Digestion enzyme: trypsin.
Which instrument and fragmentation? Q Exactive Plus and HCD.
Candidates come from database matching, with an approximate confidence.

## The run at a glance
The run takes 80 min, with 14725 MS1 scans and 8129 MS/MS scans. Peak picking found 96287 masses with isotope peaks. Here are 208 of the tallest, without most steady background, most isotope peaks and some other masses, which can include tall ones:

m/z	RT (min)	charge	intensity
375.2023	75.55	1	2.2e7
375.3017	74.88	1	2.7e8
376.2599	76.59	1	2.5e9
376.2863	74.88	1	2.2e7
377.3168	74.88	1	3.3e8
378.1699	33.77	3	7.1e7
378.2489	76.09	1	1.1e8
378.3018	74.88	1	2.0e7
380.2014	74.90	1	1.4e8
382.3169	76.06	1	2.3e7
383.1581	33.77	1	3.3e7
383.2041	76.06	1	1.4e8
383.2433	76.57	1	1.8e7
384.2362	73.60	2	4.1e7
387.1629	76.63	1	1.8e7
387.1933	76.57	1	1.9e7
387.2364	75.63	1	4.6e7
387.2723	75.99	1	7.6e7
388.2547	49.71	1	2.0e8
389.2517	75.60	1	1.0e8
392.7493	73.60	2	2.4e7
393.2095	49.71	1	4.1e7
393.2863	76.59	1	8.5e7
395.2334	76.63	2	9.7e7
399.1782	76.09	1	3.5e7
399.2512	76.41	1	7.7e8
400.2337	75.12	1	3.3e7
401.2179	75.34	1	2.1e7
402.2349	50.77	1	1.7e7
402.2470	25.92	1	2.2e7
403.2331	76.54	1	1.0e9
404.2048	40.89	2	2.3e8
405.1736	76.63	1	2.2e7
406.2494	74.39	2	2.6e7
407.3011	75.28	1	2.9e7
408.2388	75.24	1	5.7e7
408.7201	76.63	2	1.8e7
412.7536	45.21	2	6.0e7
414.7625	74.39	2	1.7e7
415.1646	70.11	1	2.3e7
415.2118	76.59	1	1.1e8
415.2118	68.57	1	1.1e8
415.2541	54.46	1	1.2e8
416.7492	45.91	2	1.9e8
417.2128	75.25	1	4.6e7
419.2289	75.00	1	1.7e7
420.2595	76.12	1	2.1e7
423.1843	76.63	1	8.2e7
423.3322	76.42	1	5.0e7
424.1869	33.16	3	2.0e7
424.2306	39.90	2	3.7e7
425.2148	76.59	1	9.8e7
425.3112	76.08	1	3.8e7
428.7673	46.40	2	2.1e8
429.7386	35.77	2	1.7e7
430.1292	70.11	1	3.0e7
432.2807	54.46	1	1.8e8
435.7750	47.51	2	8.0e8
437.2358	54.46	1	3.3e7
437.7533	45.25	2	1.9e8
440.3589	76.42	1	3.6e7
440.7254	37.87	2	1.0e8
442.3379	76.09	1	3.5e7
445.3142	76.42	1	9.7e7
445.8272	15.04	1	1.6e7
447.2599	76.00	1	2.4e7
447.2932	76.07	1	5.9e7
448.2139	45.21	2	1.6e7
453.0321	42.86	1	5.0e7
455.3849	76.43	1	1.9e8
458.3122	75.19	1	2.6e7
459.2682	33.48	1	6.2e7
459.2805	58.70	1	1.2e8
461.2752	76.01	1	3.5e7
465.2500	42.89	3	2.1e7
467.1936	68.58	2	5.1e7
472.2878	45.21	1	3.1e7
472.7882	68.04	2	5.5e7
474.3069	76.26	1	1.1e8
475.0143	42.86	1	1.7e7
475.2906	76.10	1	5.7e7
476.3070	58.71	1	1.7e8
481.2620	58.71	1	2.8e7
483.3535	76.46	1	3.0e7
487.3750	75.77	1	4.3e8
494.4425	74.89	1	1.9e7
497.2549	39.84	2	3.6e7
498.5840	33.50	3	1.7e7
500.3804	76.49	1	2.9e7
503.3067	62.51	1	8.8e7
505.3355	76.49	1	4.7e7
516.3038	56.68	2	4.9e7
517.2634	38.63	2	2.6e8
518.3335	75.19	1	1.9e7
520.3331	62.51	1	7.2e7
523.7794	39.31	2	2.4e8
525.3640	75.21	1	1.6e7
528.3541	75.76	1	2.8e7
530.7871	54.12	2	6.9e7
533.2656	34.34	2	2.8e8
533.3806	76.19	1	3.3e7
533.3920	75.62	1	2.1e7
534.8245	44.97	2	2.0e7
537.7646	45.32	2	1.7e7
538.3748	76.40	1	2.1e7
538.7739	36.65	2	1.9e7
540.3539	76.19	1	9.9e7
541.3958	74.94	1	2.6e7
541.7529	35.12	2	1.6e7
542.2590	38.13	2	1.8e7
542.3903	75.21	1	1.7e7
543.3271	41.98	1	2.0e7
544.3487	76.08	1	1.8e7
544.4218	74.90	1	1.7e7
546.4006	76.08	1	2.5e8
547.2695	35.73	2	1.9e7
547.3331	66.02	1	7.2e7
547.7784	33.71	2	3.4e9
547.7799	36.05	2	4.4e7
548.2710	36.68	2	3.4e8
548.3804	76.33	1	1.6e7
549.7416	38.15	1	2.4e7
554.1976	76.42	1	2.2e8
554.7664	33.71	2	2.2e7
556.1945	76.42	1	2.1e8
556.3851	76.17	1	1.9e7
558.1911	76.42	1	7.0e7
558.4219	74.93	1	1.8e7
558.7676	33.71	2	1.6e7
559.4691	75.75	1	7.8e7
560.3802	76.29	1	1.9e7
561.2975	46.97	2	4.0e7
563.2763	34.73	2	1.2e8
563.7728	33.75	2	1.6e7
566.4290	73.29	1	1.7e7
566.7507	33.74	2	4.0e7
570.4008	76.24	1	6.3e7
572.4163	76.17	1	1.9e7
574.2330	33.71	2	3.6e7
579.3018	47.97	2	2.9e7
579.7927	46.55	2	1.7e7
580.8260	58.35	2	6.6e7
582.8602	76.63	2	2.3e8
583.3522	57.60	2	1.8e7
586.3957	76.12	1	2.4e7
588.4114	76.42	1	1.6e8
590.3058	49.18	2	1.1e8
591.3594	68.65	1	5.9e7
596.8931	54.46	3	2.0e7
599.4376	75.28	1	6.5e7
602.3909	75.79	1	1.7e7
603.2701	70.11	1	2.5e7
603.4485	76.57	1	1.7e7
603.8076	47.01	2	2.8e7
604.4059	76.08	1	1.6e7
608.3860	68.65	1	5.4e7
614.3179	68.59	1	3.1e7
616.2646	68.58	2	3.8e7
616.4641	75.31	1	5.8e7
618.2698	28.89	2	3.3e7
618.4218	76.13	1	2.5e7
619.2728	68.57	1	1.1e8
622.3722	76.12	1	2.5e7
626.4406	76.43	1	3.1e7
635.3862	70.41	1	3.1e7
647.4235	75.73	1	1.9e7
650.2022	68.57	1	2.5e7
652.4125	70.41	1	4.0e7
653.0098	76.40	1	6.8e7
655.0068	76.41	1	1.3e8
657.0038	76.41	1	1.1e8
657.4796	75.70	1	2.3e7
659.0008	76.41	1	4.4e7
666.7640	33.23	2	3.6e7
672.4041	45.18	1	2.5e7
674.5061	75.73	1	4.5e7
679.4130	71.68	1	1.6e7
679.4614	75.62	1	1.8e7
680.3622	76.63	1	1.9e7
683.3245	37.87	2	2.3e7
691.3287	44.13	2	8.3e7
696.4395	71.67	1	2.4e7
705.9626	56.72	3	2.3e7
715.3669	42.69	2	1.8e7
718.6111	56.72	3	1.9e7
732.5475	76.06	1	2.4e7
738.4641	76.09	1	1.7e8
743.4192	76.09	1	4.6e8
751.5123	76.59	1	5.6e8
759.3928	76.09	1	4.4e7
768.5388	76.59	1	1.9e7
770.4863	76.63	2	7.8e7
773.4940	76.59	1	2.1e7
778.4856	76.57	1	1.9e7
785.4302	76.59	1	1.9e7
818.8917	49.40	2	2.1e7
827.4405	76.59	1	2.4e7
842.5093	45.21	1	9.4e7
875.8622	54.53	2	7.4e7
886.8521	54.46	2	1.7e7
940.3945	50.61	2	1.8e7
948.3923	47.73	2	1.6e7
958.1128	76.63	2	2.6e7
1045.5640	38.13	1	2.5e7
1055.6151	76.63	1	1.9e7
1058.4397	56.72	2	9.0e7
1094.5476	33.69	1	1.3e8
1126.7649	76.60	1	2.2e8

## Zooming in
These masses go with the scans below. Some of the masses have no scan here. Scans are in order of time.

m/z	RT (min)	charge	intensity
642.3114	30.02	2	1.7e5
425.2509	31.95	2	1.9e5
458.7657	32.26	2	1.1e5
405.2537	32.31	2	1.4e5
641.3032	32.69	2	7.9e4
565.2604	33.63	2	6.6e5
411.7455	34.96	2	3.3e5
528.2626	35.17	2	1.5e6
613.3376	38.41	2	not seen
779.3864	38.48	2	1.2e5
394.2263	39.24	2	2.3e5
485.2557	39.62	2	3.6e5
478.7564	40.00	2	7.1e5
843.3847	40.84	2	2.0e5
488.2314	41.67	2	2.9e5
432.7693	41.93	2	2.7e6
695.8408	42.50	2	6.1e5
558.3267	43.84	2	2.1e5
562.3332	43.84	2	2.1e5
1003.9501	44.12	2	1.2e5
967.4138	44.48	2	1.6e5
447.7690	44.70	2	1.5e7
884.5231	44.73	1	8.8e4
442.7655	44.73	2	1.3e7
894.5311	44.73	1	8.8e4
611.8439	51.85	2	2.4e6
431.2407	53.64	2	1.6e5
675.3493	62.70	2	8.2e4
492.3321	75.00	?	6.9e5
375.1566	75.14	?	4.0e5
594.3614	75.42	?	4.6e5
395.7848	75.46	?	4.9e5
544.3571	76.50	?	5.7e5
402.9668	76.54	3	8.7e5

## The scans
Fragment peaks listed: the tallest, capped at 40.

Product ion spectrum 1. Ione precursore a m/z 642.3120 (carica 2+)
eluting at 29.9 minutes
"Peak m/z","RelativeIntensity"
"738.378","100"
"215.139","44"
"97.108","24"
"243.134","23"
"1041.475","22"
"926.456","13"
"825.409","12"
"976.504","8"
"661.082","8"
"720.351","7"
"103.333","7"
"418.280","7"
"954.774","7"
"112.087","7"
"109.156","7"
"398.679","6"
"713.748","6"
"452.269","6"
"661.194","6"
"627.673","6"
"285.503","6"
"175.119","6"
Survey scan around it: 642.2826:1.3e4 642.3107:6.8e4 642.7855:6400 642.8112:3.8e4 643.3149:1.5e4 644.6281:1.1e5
Labelled peaks:
738.38,y(7)
215.14,a(2)
243.13,b(2)
1041.48,y(10)
926.46,y(9)
825.41,y(8)
Hits:
1. IEDTSPPSANSR[Label:13C(6)15N(4)] | fairly high

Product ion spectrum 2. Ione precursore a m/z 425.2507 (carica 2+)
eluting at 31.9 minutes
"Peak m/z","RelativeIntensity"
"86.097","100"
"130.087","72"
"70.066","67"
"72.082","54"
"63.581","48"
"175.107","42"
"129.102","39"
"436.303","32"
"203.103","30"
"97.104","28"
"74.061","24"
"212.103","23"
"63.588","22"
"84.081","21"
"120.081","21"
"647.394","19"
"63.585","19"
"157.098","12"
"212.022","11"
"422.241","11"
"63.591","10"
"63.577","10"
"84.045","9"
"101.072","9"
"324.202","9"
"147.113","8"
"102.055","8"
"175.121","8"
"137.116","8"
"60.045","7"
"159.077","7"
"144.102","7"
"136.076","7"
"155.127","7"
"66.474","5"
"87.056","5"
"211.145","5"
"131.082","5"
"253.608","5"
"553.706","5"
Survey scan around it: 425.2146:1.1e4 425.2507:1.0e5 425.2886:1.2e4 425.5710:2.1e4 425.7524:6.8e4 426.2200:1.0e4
Labelled peaks: -
Hits: no peptide assigned

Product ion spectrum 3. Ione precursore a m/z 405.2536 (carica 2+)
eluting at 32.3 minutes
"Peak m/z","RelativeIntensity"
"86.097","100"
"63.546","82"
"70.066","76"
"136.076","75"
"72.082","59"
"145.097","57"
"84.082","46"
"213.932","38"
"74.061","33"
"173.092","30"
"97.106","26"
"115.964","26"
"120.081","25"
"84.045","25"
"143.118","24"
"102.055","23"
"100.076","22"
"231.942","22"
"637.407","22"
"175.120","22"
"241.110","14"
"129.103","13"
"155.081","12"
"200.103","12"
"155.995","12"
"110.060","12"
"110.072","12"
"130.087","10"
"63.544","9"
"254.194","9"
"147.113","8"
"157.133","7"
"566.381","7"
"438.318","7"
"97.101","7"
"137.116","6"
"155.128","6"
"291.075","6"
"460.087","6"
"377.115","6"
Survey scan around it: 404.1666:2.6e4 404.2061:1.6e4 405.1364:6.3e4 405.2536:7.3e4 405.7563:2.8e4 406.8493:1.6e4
Labelled peaks:
86.10,L/I immonium
72.08,V immonium
145.10,a(2)
74.06,T immonium
173.09,b(2)
84.05,Q-NH3 immonium
637.41,y(6)
155.08,b(2)-H2O
254.19,y(2)
566.38,y(5)
438.32,y(4)
137.12,y(1)-H2O
155.13,y(1)
Hits:
1. ATAQIAVK[Label:13C(6)15N(2)] | medium

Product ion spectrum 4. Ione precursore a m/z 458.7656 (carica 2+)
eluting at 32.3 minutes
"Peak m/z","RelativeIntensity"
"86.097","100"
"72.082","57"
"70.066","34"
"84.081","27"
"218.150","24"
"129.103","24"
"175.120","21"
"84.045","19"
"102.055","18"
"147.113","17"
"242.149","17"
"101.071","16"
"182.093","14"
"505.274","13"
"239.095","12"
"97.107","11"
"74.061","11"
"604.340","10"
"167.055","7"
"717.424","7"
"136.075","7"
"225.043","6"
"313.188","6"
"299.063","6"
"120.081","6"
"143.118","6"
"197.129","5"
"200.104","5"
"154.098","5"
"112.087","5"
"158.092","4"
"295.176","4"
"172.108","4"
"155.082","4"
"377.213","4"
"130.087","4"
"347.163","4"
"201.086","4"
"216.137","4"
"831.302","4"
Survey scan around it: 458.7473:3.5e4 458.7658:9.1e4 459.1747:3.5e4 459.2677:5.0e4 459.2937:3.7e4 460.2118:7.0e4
Labelled peaks:
86.10,L/I immonium
72.08,V immonium
175.12,y(1)
84.05,Q-NH3 immonium
101.07,a(1)
182.09,b(2)-H2O
505.27,y(4)
74.06,T immonium
604.34,y(5)
717.42,y(6)
313.19,b(3)
200.10,b(2)
112.09,R-NH3 immonium
158.09,y(1)-NH3
295.18,b(3)-H2O
172.11,a(2)
377.21,y(3)
Hits:
1. QALVQTTR | fairly high

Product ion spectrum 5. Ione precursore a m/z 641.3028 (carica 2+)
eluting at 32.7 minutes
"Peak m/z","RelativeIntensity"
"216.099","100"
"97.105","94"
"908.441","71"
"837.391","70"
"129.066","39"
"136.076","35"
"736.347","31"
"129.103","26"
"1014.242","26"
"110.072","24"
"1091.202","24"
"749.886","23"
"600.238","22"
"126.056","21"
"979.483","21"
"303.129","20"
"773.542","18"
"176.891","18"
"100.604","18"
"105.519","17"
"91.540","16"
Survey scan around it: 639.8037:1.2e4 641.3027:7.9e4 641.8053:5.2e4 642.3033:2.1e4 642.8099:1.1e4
Labelled peaks:
216.10,b(2)
908.44,y(8)
837.39,y(7)
736.35,y(6)
979.48,y(9)
303.13,b(3)
Hits:
1. TNSAATFSSTER[Label:13C(6)15N(4)] | fairly high

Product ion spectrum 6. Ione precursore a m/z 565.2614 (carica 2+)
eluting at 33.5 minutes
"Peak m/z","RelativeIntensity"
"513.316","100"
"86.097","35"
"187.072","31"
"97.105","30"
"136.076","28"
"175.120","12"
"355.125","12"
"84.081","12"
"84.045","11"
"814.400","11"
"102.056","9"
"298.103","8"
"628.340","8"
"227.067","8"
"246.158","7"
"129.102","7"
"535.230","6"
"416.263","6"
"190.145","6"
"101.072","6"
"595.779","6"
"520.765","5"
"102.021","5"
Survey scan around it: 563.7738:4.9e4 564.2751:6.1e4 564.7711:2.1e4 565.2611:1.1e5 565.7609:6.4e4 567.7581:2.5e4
Labelled peaks:
187.07,b(2)
84.05,E-H2O immonium
814.40,y(8)
102.06,E immonium
298.10,b(3)-H2O
Hits:
1. DAEVNNGSSAR[Label:13C(6)15N(4)] | low

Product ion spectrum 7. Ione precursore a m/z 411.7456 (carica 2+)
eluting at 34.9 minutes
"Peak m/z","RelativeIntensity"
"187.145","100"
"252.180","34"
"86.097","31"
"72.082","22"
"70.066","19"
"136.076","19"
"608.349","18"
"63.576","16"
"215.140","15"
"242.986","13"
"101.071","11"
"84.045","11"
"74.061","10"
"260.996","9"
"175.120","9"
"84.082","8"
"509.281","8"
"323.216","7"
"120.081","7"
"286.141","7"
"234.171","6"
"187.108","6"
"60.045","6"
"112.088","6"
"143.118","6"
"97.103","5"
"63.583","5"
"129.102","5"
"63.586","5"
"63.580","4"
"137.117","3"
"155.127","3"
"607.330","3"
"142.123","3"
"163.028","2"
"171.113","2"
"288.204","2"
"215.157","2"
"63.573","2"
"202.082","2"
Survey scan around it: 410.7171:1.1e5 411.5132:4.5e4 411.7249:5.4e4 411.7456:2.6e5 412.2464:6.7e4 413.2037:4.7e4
Labelled peaks:
187.15,a(2)
252.18,y(2)
86.10,L/I immonium
72.08,V immonium
70.07,P immonium
608.35,y(6)
215.14,b(2)
74.06,a(1)
509.28,y(5)
323.22,y(3)
286.14,int. VAD
234.17,y(2)-H2O
143.12,int. VA-CO
137.12,y(1)-H2O
155.13,y(1)
171.11,int. VA
Hits:
1. TIVADAPK[Label:13C(6)15N(2)] | high

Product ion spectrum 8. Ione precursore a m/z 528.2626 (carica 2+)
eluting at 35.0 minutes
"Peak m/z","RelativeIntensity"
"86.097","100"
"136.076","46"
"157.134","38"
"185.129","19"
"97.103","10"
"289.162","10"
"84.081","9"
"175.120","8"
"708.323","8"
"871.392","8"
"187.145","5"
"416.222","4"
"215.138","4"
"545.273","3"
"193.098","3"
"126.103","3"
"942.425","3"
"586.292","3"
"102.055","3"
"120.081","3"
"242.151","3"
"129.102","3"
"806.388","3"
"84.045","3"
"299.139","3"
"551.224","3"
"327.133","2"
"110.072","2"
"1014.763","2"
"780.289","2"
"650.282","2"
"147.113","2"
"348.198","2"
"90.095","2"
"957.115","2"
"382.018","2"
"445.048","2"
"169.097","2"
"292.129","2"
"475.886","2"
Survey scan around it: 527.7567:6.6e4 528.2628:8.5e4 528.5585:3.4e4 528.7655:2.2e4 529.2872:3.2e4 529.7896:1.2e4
Labelled peaks:
86.10,L/I immonium
136.08,Y immonium
157.13,a(2)
185.13,b(2)
708.32,y(6)
871.39,y(7)
416.22,y(4)
545.27,y(5)
942.43,y(8)
102.06,E immonium
84.05,E-H2O immonium
299.14,int. YY-CO
327.13,int. YY
348.20,b(3)
Hits:
1. LAYYESSSK[Label:13C(6)15N(2)] | high

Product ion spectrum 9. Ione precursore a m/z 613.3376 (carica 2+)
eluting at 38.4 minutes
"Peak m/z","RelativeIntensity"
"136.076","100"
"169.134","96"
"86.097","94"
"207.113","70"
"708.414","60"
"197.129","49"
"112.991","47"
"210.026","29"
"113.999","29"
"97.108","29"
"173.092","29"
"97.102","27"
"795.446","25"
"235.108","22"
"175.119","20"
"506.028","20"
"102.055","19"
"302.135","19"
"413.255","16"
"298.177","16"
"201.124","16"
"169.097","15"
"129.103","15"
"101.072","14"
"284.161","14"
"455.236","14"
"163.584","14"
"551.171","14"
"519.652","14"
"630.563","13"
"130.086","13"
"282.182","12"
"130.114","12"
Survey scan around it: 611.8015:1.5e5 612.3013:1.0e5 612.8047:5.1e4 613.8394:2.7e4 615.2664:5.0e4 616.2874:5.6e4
Labelled peaks:
136.08,Y immonium
207.11,a(2)
708.41,y(6)
795.45,y(7)
235.11,b(2)
298.18,int. PTV
101.07,Q immonium
284.16,int. PVS
Hits:
1. YAPVSPTVQQK[Label:13C(6)15N(2)] | low

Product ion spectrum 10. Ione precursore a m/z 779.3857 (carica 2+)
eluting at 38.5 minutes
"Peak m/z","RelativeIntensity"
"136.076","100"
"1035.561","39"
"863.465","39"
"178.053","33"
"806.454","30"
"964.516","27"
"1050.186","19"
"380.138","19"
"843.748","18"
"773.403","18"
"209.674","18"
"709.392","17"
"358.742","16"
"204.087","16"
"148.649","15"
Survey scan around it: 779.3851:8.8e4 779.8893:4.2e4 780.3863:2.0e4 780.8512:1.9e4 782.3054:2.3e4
Labelled peaks:
136.08,Y immonium
1035.56,y(10)
863.47,y(8)
806.45,y(7)
964.52,y(9)
709.39,y(6)
Hits:
1. YSGNTATGPPQDTIK[Label:13C(6)15N(2)] | fairly high

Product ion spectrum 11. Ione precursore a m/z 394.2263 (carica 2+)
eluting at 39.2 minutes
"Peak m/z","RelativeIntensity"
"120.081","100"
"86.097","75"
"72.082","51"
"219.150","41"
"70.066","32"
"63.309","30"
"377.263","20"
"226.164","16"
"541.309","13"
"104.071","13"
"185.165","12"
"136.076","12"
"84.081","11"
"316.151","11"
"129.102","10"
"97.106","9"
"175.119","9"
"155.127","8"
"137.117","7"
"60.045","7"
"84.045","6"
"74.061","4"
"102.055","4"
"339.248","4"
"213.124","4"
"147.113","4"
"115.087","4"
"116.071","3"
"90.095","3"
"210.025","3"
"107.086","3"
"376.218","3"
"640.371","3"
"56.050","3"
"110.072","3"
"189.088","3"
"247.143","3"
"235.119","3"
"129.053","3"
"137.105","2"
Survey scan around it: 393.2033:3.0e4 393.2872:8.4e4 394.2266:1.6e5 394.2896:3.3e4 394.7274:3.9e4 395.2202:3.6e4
Labelled peaks:
120.08,F immonium
86.10,L/I immonium
72.08,V immonium
219.15,a(2)
226.16,y(2)
541.31,y(5)
316.15,int. SDI
155.13,y(1)
137.12,y(1)-H2O
60.05,S immonium
339.25,y(3)
640.37,y(6)
247.14,b(2)
Hits:
1. FVSDIAK[Label:13C(6)15N(2)] | medium

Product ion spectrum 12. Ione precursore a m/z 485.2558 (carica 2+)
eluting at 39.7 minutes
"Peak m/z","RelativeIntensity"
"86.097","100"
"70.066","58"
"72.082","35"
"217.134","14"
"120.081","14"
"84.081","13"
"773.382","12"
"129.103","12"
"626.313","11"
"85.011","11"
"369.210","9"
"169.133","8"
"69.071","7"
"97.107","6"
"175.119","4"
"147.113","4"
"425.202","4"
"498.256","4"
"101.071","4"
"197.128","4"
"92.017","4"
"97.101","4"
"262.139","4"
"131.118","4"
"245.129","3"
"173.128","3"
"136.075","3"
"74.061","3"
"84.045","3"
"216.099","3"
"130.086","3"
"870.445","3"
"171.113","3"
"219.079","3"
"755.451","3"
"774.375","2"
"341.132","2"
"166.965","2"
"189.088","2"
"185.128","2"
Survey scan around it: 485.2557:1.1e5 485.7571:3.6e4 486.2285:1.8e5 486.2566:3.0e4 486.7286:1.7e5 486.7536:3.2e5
Labelled peaks:
70.07,P immonium
72.08,V immonium
217.13,int. PF-CO
120.08,F immonium
773.38,y(6)
626.31,y(5)
369.21,y(3)
169.13,a(2)
498.26,y(4)
101.07,Q immonium
197.13,b(2)
245.13,int. PF
84.05,E-H2O immonium
870.45,y(7)
185.13,y(1)
Hits:
1. VPFQEPSR[Label:13C(6)15N(4)] | fairly high

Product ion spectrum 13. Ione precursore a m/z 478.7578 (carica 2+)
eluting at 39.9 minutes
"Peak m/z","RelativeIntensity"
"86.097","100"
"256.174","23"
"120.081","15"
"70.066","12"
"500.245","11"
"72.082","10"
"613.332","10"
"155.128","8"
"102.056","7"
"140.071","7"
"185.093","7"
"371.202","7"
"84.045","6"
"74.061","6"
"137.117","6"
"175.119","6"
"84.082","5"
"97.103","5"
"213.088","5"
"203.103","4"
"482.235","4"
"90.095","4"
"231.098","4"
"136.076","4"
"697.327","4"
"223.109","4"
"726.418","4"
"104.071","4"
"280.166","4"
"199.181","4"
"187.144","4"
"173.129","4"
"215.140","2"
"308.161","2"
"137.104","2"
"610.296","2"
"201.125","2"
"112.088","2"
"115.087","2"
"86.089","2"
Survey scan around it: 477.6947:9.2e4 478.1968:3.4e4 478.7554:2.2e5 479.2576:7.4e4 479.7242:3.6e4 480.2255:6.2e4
Labelled peaks:
86.10,L/I immonium
256.17,y(2)
500.25,y(4)
613.33,y(5)
155.13,y(1)
102.06,a(1)
371.20,y(3)
84.05,E-H2O immonium
74.06,T immonium
137.12,y(1)-H2O
213.09,b(2)-H2O
203.10,a(2)
482.24,y(4)-H2O
231.10,b(2)
726.42,y(6)
187.14,int. TL-CO
215.14,int. TL
Hits:
1. ETLLEDTK[Label:13C(6)15N(2)] | high

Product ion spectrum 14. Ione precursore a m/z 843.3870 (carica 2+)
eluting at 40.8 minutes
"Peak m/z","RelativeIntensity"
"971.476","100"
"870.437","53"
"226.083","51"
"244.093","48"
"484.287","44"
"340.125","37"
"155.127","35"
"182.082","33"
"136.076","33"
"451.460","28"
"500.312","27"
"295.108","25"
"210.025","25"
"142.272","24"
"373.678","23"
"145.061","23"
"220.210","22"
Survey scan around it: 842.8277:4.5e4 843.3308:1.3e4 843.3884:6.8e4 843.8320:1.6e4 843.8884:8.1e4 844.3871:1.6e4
Labelled peaks:
971.48,y(8)
870.44,y(7)
226.08,b(2)-H2O
244.09,b(2)
484.29,y(4)
340.13,b(3)-H2O
155.13,y(1)
Hits:
1. ENNEDLTEEQSEIK[Label:13C(6)15N(2)] | fairly high

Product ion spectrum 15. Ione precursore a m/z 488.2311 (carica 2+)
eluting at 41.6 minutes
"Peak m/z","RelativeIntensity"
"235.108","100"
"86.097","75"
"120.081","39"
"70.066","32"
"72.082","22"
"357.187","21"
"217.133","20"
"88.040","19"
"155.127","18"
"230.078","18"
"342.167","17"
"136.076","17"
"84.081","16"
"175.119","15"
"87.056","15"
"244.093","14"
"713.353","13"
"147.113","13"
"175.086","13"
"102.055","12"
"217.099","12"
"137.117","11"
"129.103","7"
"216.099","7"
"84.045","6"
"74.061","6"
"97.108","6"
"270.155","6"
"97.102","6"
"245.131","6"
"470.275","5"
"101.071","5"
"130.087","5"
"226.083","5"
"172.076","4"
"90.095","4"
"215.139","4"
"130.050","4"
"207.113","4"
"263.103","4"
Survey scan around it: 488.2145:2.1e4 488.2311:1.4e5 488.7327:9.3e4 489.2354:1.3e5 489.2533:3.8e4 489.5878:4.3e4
Labelled peaks:
235.11,a(2)
86.10,L/I immonium
120.08,F immonium
357.19,y(3)
88.04,a(1)
155.13,y(1)
87.06,N immonium
244.09,int. NE
713.35,y(6)
102.06,E immonium
137.12,y(1)-H2O
216.10,int. NE-CO
84.05,E-H2O immonium
270.16,y(2)
470.28,y(4)
226.08,int. NE-H2O
263.10,b(2)
Hits:
1. DFNELSDK[Label:13C(6)15N(2)] | medium

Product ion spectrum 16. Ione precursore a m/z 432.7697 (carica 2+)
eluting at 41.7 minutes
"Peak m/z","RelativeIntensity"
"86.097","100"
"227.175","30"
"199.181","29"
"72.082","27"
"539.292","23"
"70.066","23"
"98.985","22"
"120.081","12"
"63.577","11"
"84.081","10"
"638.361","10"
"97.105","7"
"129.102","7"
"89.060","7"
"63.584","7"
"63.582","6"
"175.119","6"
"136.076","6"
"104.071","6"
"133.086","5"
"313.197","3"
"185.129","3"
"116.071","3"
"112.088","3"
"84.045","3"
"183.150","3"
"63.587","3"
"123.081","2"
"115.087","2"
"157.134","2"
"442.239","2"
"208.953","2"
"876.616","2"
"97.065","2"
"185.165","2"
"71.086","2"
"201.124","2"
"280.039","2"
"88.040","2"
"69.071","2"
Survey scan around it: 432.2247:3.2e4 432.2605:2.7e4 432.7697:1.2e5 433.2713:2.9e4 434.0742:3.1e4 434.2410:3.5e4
Labelled peaks:
86.10,L/I immonium
227.18,b(2)
199.18,a(2)
72.08,V immonium
539.29,y(5)
70.07,P immonium
638.36,y(6)
313.20,y(3)
84.05,E-H2O immonium
442.24,y(4)
Hits:
1. ILVPEGTK[Label:13C(6)15N(2)] | high

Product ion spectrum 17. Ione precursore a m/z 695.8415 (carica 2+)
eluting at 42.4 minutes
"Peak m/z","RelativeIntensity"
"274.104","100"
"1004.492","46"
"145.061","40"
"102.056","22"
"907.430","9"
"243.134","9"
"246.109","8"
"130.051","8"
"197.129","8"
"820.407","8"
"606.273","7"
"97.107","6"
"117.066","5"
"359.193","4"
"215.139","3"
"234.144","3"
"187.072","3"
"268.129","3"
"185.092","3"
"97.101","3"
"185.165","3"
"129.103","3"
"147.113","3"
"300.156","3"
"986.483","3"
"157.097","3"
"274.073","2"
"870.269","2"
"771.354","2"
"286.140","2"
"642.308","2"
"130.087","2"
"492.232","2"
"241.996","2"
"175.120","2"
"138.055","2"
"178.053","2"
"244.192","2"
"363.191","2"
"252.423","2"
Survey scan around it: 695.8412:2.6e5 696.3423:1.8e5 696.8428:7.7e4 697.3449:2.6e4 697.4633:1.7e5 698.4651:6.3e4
Labelled peaks:
274.10,b(3)
1004.49,y(9)
145.06,b(2)
102.06,E immonium
907.43,y(8)
243.13,int. EI
246.11,a(3)
197.13,int. TL-H2O
820.41,y(7)
606.27,y(5)
117.07,a(2)
215.14,int. TL
234.14,y(2)
187.07,int. GE
268.13,int. PST-H2O
185.09,int. PS
129.10,y(1)-H2O
147.11,y(1)
300.16,int. GEI
986.48,y(9)-H2O
157.10,int. PS-CO
286.14,int. PST
642.31,int. PSTLNE
130.09,y(1)-NH3
492.23,y(4)
363.19,y(3)
Hits:
1. SGEIPSTLNEESK | high

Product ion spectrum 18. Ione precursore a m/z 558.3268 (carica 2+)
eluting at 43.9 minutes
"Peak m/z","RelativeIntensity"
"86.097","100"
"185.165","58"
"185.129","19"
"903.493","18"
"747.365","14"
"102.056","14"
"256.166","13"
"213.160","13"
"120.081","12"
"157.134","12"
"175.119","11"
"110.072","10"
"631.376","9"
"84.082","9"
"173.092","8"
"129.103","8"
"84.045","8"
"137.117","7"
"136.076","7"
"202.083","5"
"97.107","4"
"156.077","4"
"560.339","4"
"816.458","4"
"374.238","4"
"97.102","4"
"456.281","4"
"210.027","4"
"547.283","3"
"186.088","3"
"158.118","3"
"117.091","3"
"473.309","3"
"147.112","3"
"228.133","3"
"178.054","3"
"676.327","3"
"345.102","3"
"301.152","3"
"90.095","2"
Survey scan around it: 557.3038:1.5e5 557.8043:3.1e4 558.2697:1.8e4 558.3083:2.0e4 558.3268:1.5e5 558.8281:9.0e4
Labelled peaks:
86.10,L/I immonium
185.17,a(2)
903.49,y(9)
213.16,b(2)
631.38,y(6)
84.08,K-NH3 immonium
129.10,y(1)-H2O
202.08,int. SN
560.34,y(5)
816.46,y(8)
374.24,y(3)
456.28,y(4)-NH3
186.09,int. NA
473.31,y(4)
147.11,y(1)
228.13,int. NL
301.15,int. VSN
Hits:
1. LVSNAASVNLK | high

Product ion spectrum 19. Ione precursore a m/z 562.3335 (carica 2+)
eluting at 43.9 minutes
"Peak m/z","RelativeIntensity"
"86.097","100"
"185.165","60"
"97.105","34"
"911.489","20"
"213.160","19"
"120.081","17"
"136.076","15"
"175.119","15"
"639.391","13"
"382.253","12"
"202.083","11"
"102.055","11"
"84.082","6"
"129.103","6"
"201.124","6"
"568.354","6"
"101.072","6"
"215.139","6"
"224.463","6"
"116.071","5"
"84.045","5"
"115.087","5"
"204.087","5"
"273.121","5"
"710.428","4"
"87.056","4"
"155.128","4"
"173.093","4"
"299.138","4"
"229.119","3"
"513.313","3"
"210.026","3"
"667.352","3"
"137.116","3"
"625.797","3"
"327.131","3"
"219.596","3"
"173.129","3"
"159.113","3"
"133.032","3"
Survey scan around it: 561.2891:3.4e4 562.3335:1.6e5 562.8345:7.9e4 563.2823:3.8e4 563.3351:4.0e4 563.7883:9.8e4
Relative to scan 18, the neutral mass is about 8.01 Da heavier. Recurring here: that scan's b(2). Moved by the same mass: scan 18's y(1) to 155.13, y(3) to 382.25, y(5) to 568.35, y(6) to 639.39.
Labelled peaks:
86.10,L/I immonium
185.17,a(2)
213.16,b(2)
639.39,y(6)
382.25,y(3)
202.08,int. SN
568.35,y(5)
273.12,int. SNA
710.43,y(7)
87.06,N immonium
155.13,y(1)
137.12,y(1)-H2O
Hits:
1. LVSNAASVNLK[Label:13C(6)15N(2)] | high

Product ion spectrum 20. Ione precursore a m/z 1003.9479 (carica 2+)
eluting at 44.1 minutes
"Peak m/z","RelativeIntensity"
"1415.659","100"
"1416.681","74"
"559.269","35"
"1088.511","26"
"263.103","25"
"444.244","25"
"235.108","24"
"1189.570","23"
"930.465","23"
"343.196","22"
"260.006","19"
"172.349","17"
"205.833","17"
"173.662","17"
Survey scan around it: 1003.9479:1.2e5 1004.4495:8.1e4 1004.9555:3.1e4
Labelled peaks:
1415.66,y(14)
559.27,y(5)
1088.51,y(11)
263.10,b(2)
444.24,y(4)
235.11,a(2)
1189.57,y(12)
930.47,y(9)
343.20,y(3)
Hits:
1. DFTNNPETGTTGNVDTTGR[Label:13C(6)15N(4)] | fairly high

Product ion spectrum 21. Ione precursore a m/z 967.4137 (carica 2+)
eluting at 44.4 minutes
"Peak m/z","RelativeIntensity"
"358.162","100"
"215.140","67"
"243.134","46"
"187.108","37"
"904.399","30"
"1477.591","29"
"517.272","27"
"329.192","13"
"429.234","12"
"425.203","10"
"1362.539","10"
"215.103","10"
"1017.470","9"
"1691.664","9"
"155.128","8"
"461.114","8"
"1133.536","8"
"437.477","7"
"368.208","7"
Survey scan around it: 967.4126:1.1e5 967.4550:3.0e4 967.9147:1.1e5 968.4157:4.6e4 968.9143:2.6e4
Labelled peaks:
358.16,b(3)
215.14,a(2)
243.13,b(2)
187.11,int. DV-CO
904.40,y(8)
1477.59,y(13)
517.27,y(5)
329.19,y(3)
215.10,int. DV
1017.47,y(9)
1691.66,y(15)
155.13,y(1)
461.11,int. DDDD
Hits:
1. LEDVDDDDIEEESTSSK[Label:13C(6)15N(2)] | high

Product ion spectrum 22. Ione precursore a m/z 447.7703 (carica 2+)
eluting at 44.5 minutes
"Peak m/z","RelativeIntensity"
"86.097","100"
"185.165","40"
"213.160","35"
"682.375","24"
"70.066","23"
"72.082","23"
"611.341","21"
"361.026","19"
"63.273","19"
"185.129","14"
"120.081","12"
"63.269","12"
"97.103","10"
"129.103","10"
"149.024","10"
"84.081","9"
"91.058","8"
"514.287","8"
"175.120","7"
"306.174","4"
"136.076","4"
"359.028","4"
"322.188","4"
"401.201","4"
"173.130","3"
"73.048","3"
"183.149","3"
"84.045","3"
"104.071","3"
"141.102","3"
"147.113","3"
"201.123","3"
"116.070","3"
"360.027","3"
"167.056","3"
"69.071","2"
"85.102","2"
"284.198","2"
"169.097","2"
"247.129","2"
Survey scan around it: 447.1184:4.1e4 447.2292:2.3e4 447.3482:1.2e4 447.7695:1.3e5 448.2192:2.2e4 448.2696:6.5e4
Labelled peaks:
86.10,L/I immonium
185.17,a(2)
213.16,b(2)
682.38,y(6)
70.07,P immonium
72.08,V immonium
611.34,y(5)
185.13,y(1)
514.29,y(4)
306.17,y(5)++
401.20,y(3)
141.10,int. AP-CO
284.20,b(3)
169.10,int. AP
Hits:
1. IVAPLTDR[Label:13C(6)15N(4)] | high

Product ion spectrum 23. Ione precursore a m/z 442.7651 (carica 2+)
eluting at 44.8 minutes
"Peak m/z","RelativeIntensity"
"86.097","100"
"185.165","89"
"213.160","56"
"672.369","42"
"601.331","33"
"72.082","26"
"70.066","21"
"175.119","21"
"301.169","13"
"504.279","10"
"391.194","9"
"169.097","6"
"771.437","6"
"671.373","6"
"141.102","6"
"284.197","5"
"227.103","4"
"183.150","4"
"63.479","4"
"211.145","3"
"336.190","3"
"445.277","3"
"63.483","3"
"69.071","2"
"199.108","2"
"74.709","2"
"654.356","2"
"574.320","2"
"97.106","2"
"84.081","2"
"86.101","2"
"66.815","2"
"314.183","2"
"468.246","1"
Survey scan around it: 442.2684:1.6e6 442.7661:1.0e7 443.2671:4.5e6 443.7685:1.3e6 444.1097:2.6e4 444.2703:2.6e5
Relative to scan 22, the neutral mass is about 10.01 Da lighter. The peaks in common include scan 22's b(2) and b(3). Shifted by that mass, divided by the ion's charge: scan 22's y(1) to 175.12, y(3) to 391.19, y(4) to 504.28, y(5) to 601.33, y(5)++ to 301.17.
Labelled peaks:
86.10,L/I immonium
185.17,a(2)
213.16,b(2)
672.37,y(6)
601.33,y(5)
72.08,V immonium
70.07,P immonium
175.12,y(1)
301.17,y(5)++
504.28,y(4)
391.19,y(3)
169.10,int. AP
771.44,y(7)
141.10,int. AP-CO
284.20,b(3)
183.15,int. PL-CO
211.15,int. PL
654.36,y(6)-H2O
Hits:
1. IVAPLTDR | high

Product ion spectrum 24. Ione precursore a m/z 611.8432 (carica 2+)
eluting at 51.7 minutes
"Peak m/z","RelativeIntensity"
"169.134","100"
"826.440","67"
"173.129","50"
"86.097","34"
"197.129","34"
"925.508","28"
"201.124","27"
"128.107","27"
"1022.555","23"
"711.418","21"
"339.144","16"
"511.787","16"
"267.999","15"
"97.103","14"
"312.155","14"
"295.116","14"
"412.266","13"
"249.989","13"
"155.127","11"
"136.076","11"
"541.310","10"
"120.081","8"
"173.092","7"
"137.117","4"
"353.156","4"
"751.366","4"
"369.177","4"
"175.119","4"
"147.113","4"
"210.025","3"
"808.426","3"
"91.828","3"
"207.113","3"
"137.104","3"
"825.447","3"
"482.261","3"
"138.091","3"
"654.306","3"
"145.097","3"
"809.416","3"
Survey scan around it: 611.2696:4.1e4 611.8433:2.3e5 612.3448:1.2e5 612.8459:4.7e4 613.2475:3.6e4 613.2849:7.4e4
Labelled peaks:
169.13,int. PV-CO
826.44,y(8)
173.13,a(2)
86.10,L/I immonium
197.13,int. PV
925.51,y(9)
201.12,b(2)
1022.56,y(10)
711.42,y(7)
511.79,y(10)++
312.16,int. PVD
412.27,y(4)
155.13,y(1)
541.31,y(5)
137.12,y(1)-H2O
369.18,int. PVDG
808.43,y(8)-H2O
482.26,int. PVDGL
809.42,y(8)-NH3
Hits:
1. VTPVDGLEGTVK[Label:13C(6)15N(2)] | high

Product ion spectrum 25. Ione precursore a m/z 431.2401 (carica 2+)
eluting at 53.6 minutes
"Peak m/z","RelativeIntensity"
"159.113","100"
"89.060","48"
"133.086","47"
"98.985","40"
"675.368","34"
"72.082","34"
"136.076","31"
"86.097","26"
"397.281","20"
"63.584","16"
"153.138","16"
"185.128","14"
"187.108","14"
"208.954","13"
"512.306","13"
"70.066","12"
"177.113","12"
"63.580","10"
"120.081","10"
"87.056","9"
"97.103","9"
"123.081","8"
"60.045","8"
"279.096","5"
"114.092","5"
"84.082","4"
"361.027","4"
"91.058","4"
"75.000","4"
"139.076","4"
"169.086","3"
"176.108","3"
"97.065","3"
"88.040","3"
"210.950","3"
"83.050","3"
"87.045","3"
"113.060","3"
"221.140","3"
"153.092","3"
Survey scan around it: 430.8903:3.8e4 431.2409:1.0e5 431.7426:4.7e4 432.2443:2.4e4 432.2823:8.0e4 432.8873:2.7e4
Labelled peaks:
159.11,a(2)
675.37,y(5)
72.08,V immonium
136.08,Y immonium
86.10,L/I immonium
397.28,y(3)
185.13,y(1)
187.11,b(2)
512.31,y(4)
60.05,a(1)
279.10,int. YD
88.04,D immonium
Hits:
1. SVYDVLR[Label:13C(6)15N(4)] | fairly high

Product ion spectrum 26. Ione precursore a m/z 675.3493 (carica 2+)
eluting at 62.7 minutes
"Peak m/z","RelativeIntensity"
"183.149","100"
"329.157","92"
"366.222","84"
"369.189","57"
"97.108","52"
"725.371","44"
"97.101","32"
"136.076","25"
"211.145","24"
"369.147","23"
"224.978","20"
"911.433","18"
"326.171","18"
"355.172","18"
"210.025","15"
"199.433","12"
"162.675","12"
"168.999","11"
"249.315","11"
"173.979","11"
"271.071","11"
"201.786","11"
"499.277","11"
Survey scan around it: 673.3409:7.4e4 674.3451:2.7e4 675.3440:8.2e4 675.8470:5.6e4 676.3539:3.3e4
Labelled peaks:
366.22,y(3)
725.37,y(6)
911.43,y(8)
326.17,b(3)
Hits:
1. LDPLGEPFDPNK[Label:13C(6)15N(2)] | medium

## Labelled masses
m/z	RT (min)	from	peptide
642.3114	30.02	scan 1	IEDTSPPSANSR[Label:13C(6)15N(4)]
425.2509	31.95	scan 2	unknown
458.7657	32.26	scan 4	QALVQTTR
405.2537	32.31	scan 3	ATAQIAVK[Label:13C(6)15N(2)] (uncertain)
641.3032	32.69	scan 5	TNSAATFSSTER[Label:13C(6)15N(4)]
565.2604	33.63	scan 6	DAEVNNGSSAR[Label:13C(6)15N(4)] (uncertain)
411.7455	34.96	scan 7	TIVADAPK[Label:13C(6)15N(2)]
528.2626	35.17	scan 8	LAYYESSSK[Label:13C(6)15N(2)]
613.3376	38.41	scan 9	YAPVSPTVQQK[Label:13C(6)15N(2)] (uncertain)
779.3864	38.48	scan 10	YSGNTATGPPQDTIK[Label:13C(6)15N(2)]
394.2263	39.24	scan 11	FVSDIAK[Label:13C(6)15N(2)] (uncertain)
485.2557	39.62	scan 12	VPFQEPSR[Label:13C(6)15N(4)]
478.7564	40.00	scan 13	ETLLEDTK[Label:13C(6)15N(2)]
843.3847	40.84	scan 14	ENNEDLTEEQSEIK[Label:13C(6)15N(2)]
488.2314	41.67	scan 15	DFNELSDK[Label:13C(6)15N(2)] (uncertain)
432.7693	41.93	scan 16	ILVPEGTK[Label:13C(6)15N(2)]
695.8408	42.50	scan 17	SGEIPSTLNEESK
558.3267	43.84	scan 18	LVSNAASVNLK
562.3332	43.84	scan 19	LVSNAASVNLK[Label:13C(6)15N(2)]
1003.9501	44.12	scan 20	DFTNNPETGTTGNVDTTGR[Label:13C(6)15N(4)]
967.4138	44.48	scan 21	LEDVDDDDIEEESTSSK[Label:13C(6)15N(2)]
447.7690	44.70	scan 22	IVAPLTDR[Label:13C(6)15N(4)]
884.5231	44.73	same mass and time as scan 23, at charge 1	IVAPLTDR
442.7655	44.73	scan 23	IVAPLTDR
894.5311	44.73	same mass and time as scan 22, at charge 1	IVAPLTDR[Label:13C(6)15N(4)]
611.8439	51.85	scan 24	VTPVDGLEGTVK[Label:13C(6)15N(2)]
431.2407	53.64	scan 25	SVYDVLR[Label:13C(6)15N(4)]
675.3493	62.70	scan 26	LDPLGEPFDPNK[Label:13C(6)15N(2)] (uncertain)
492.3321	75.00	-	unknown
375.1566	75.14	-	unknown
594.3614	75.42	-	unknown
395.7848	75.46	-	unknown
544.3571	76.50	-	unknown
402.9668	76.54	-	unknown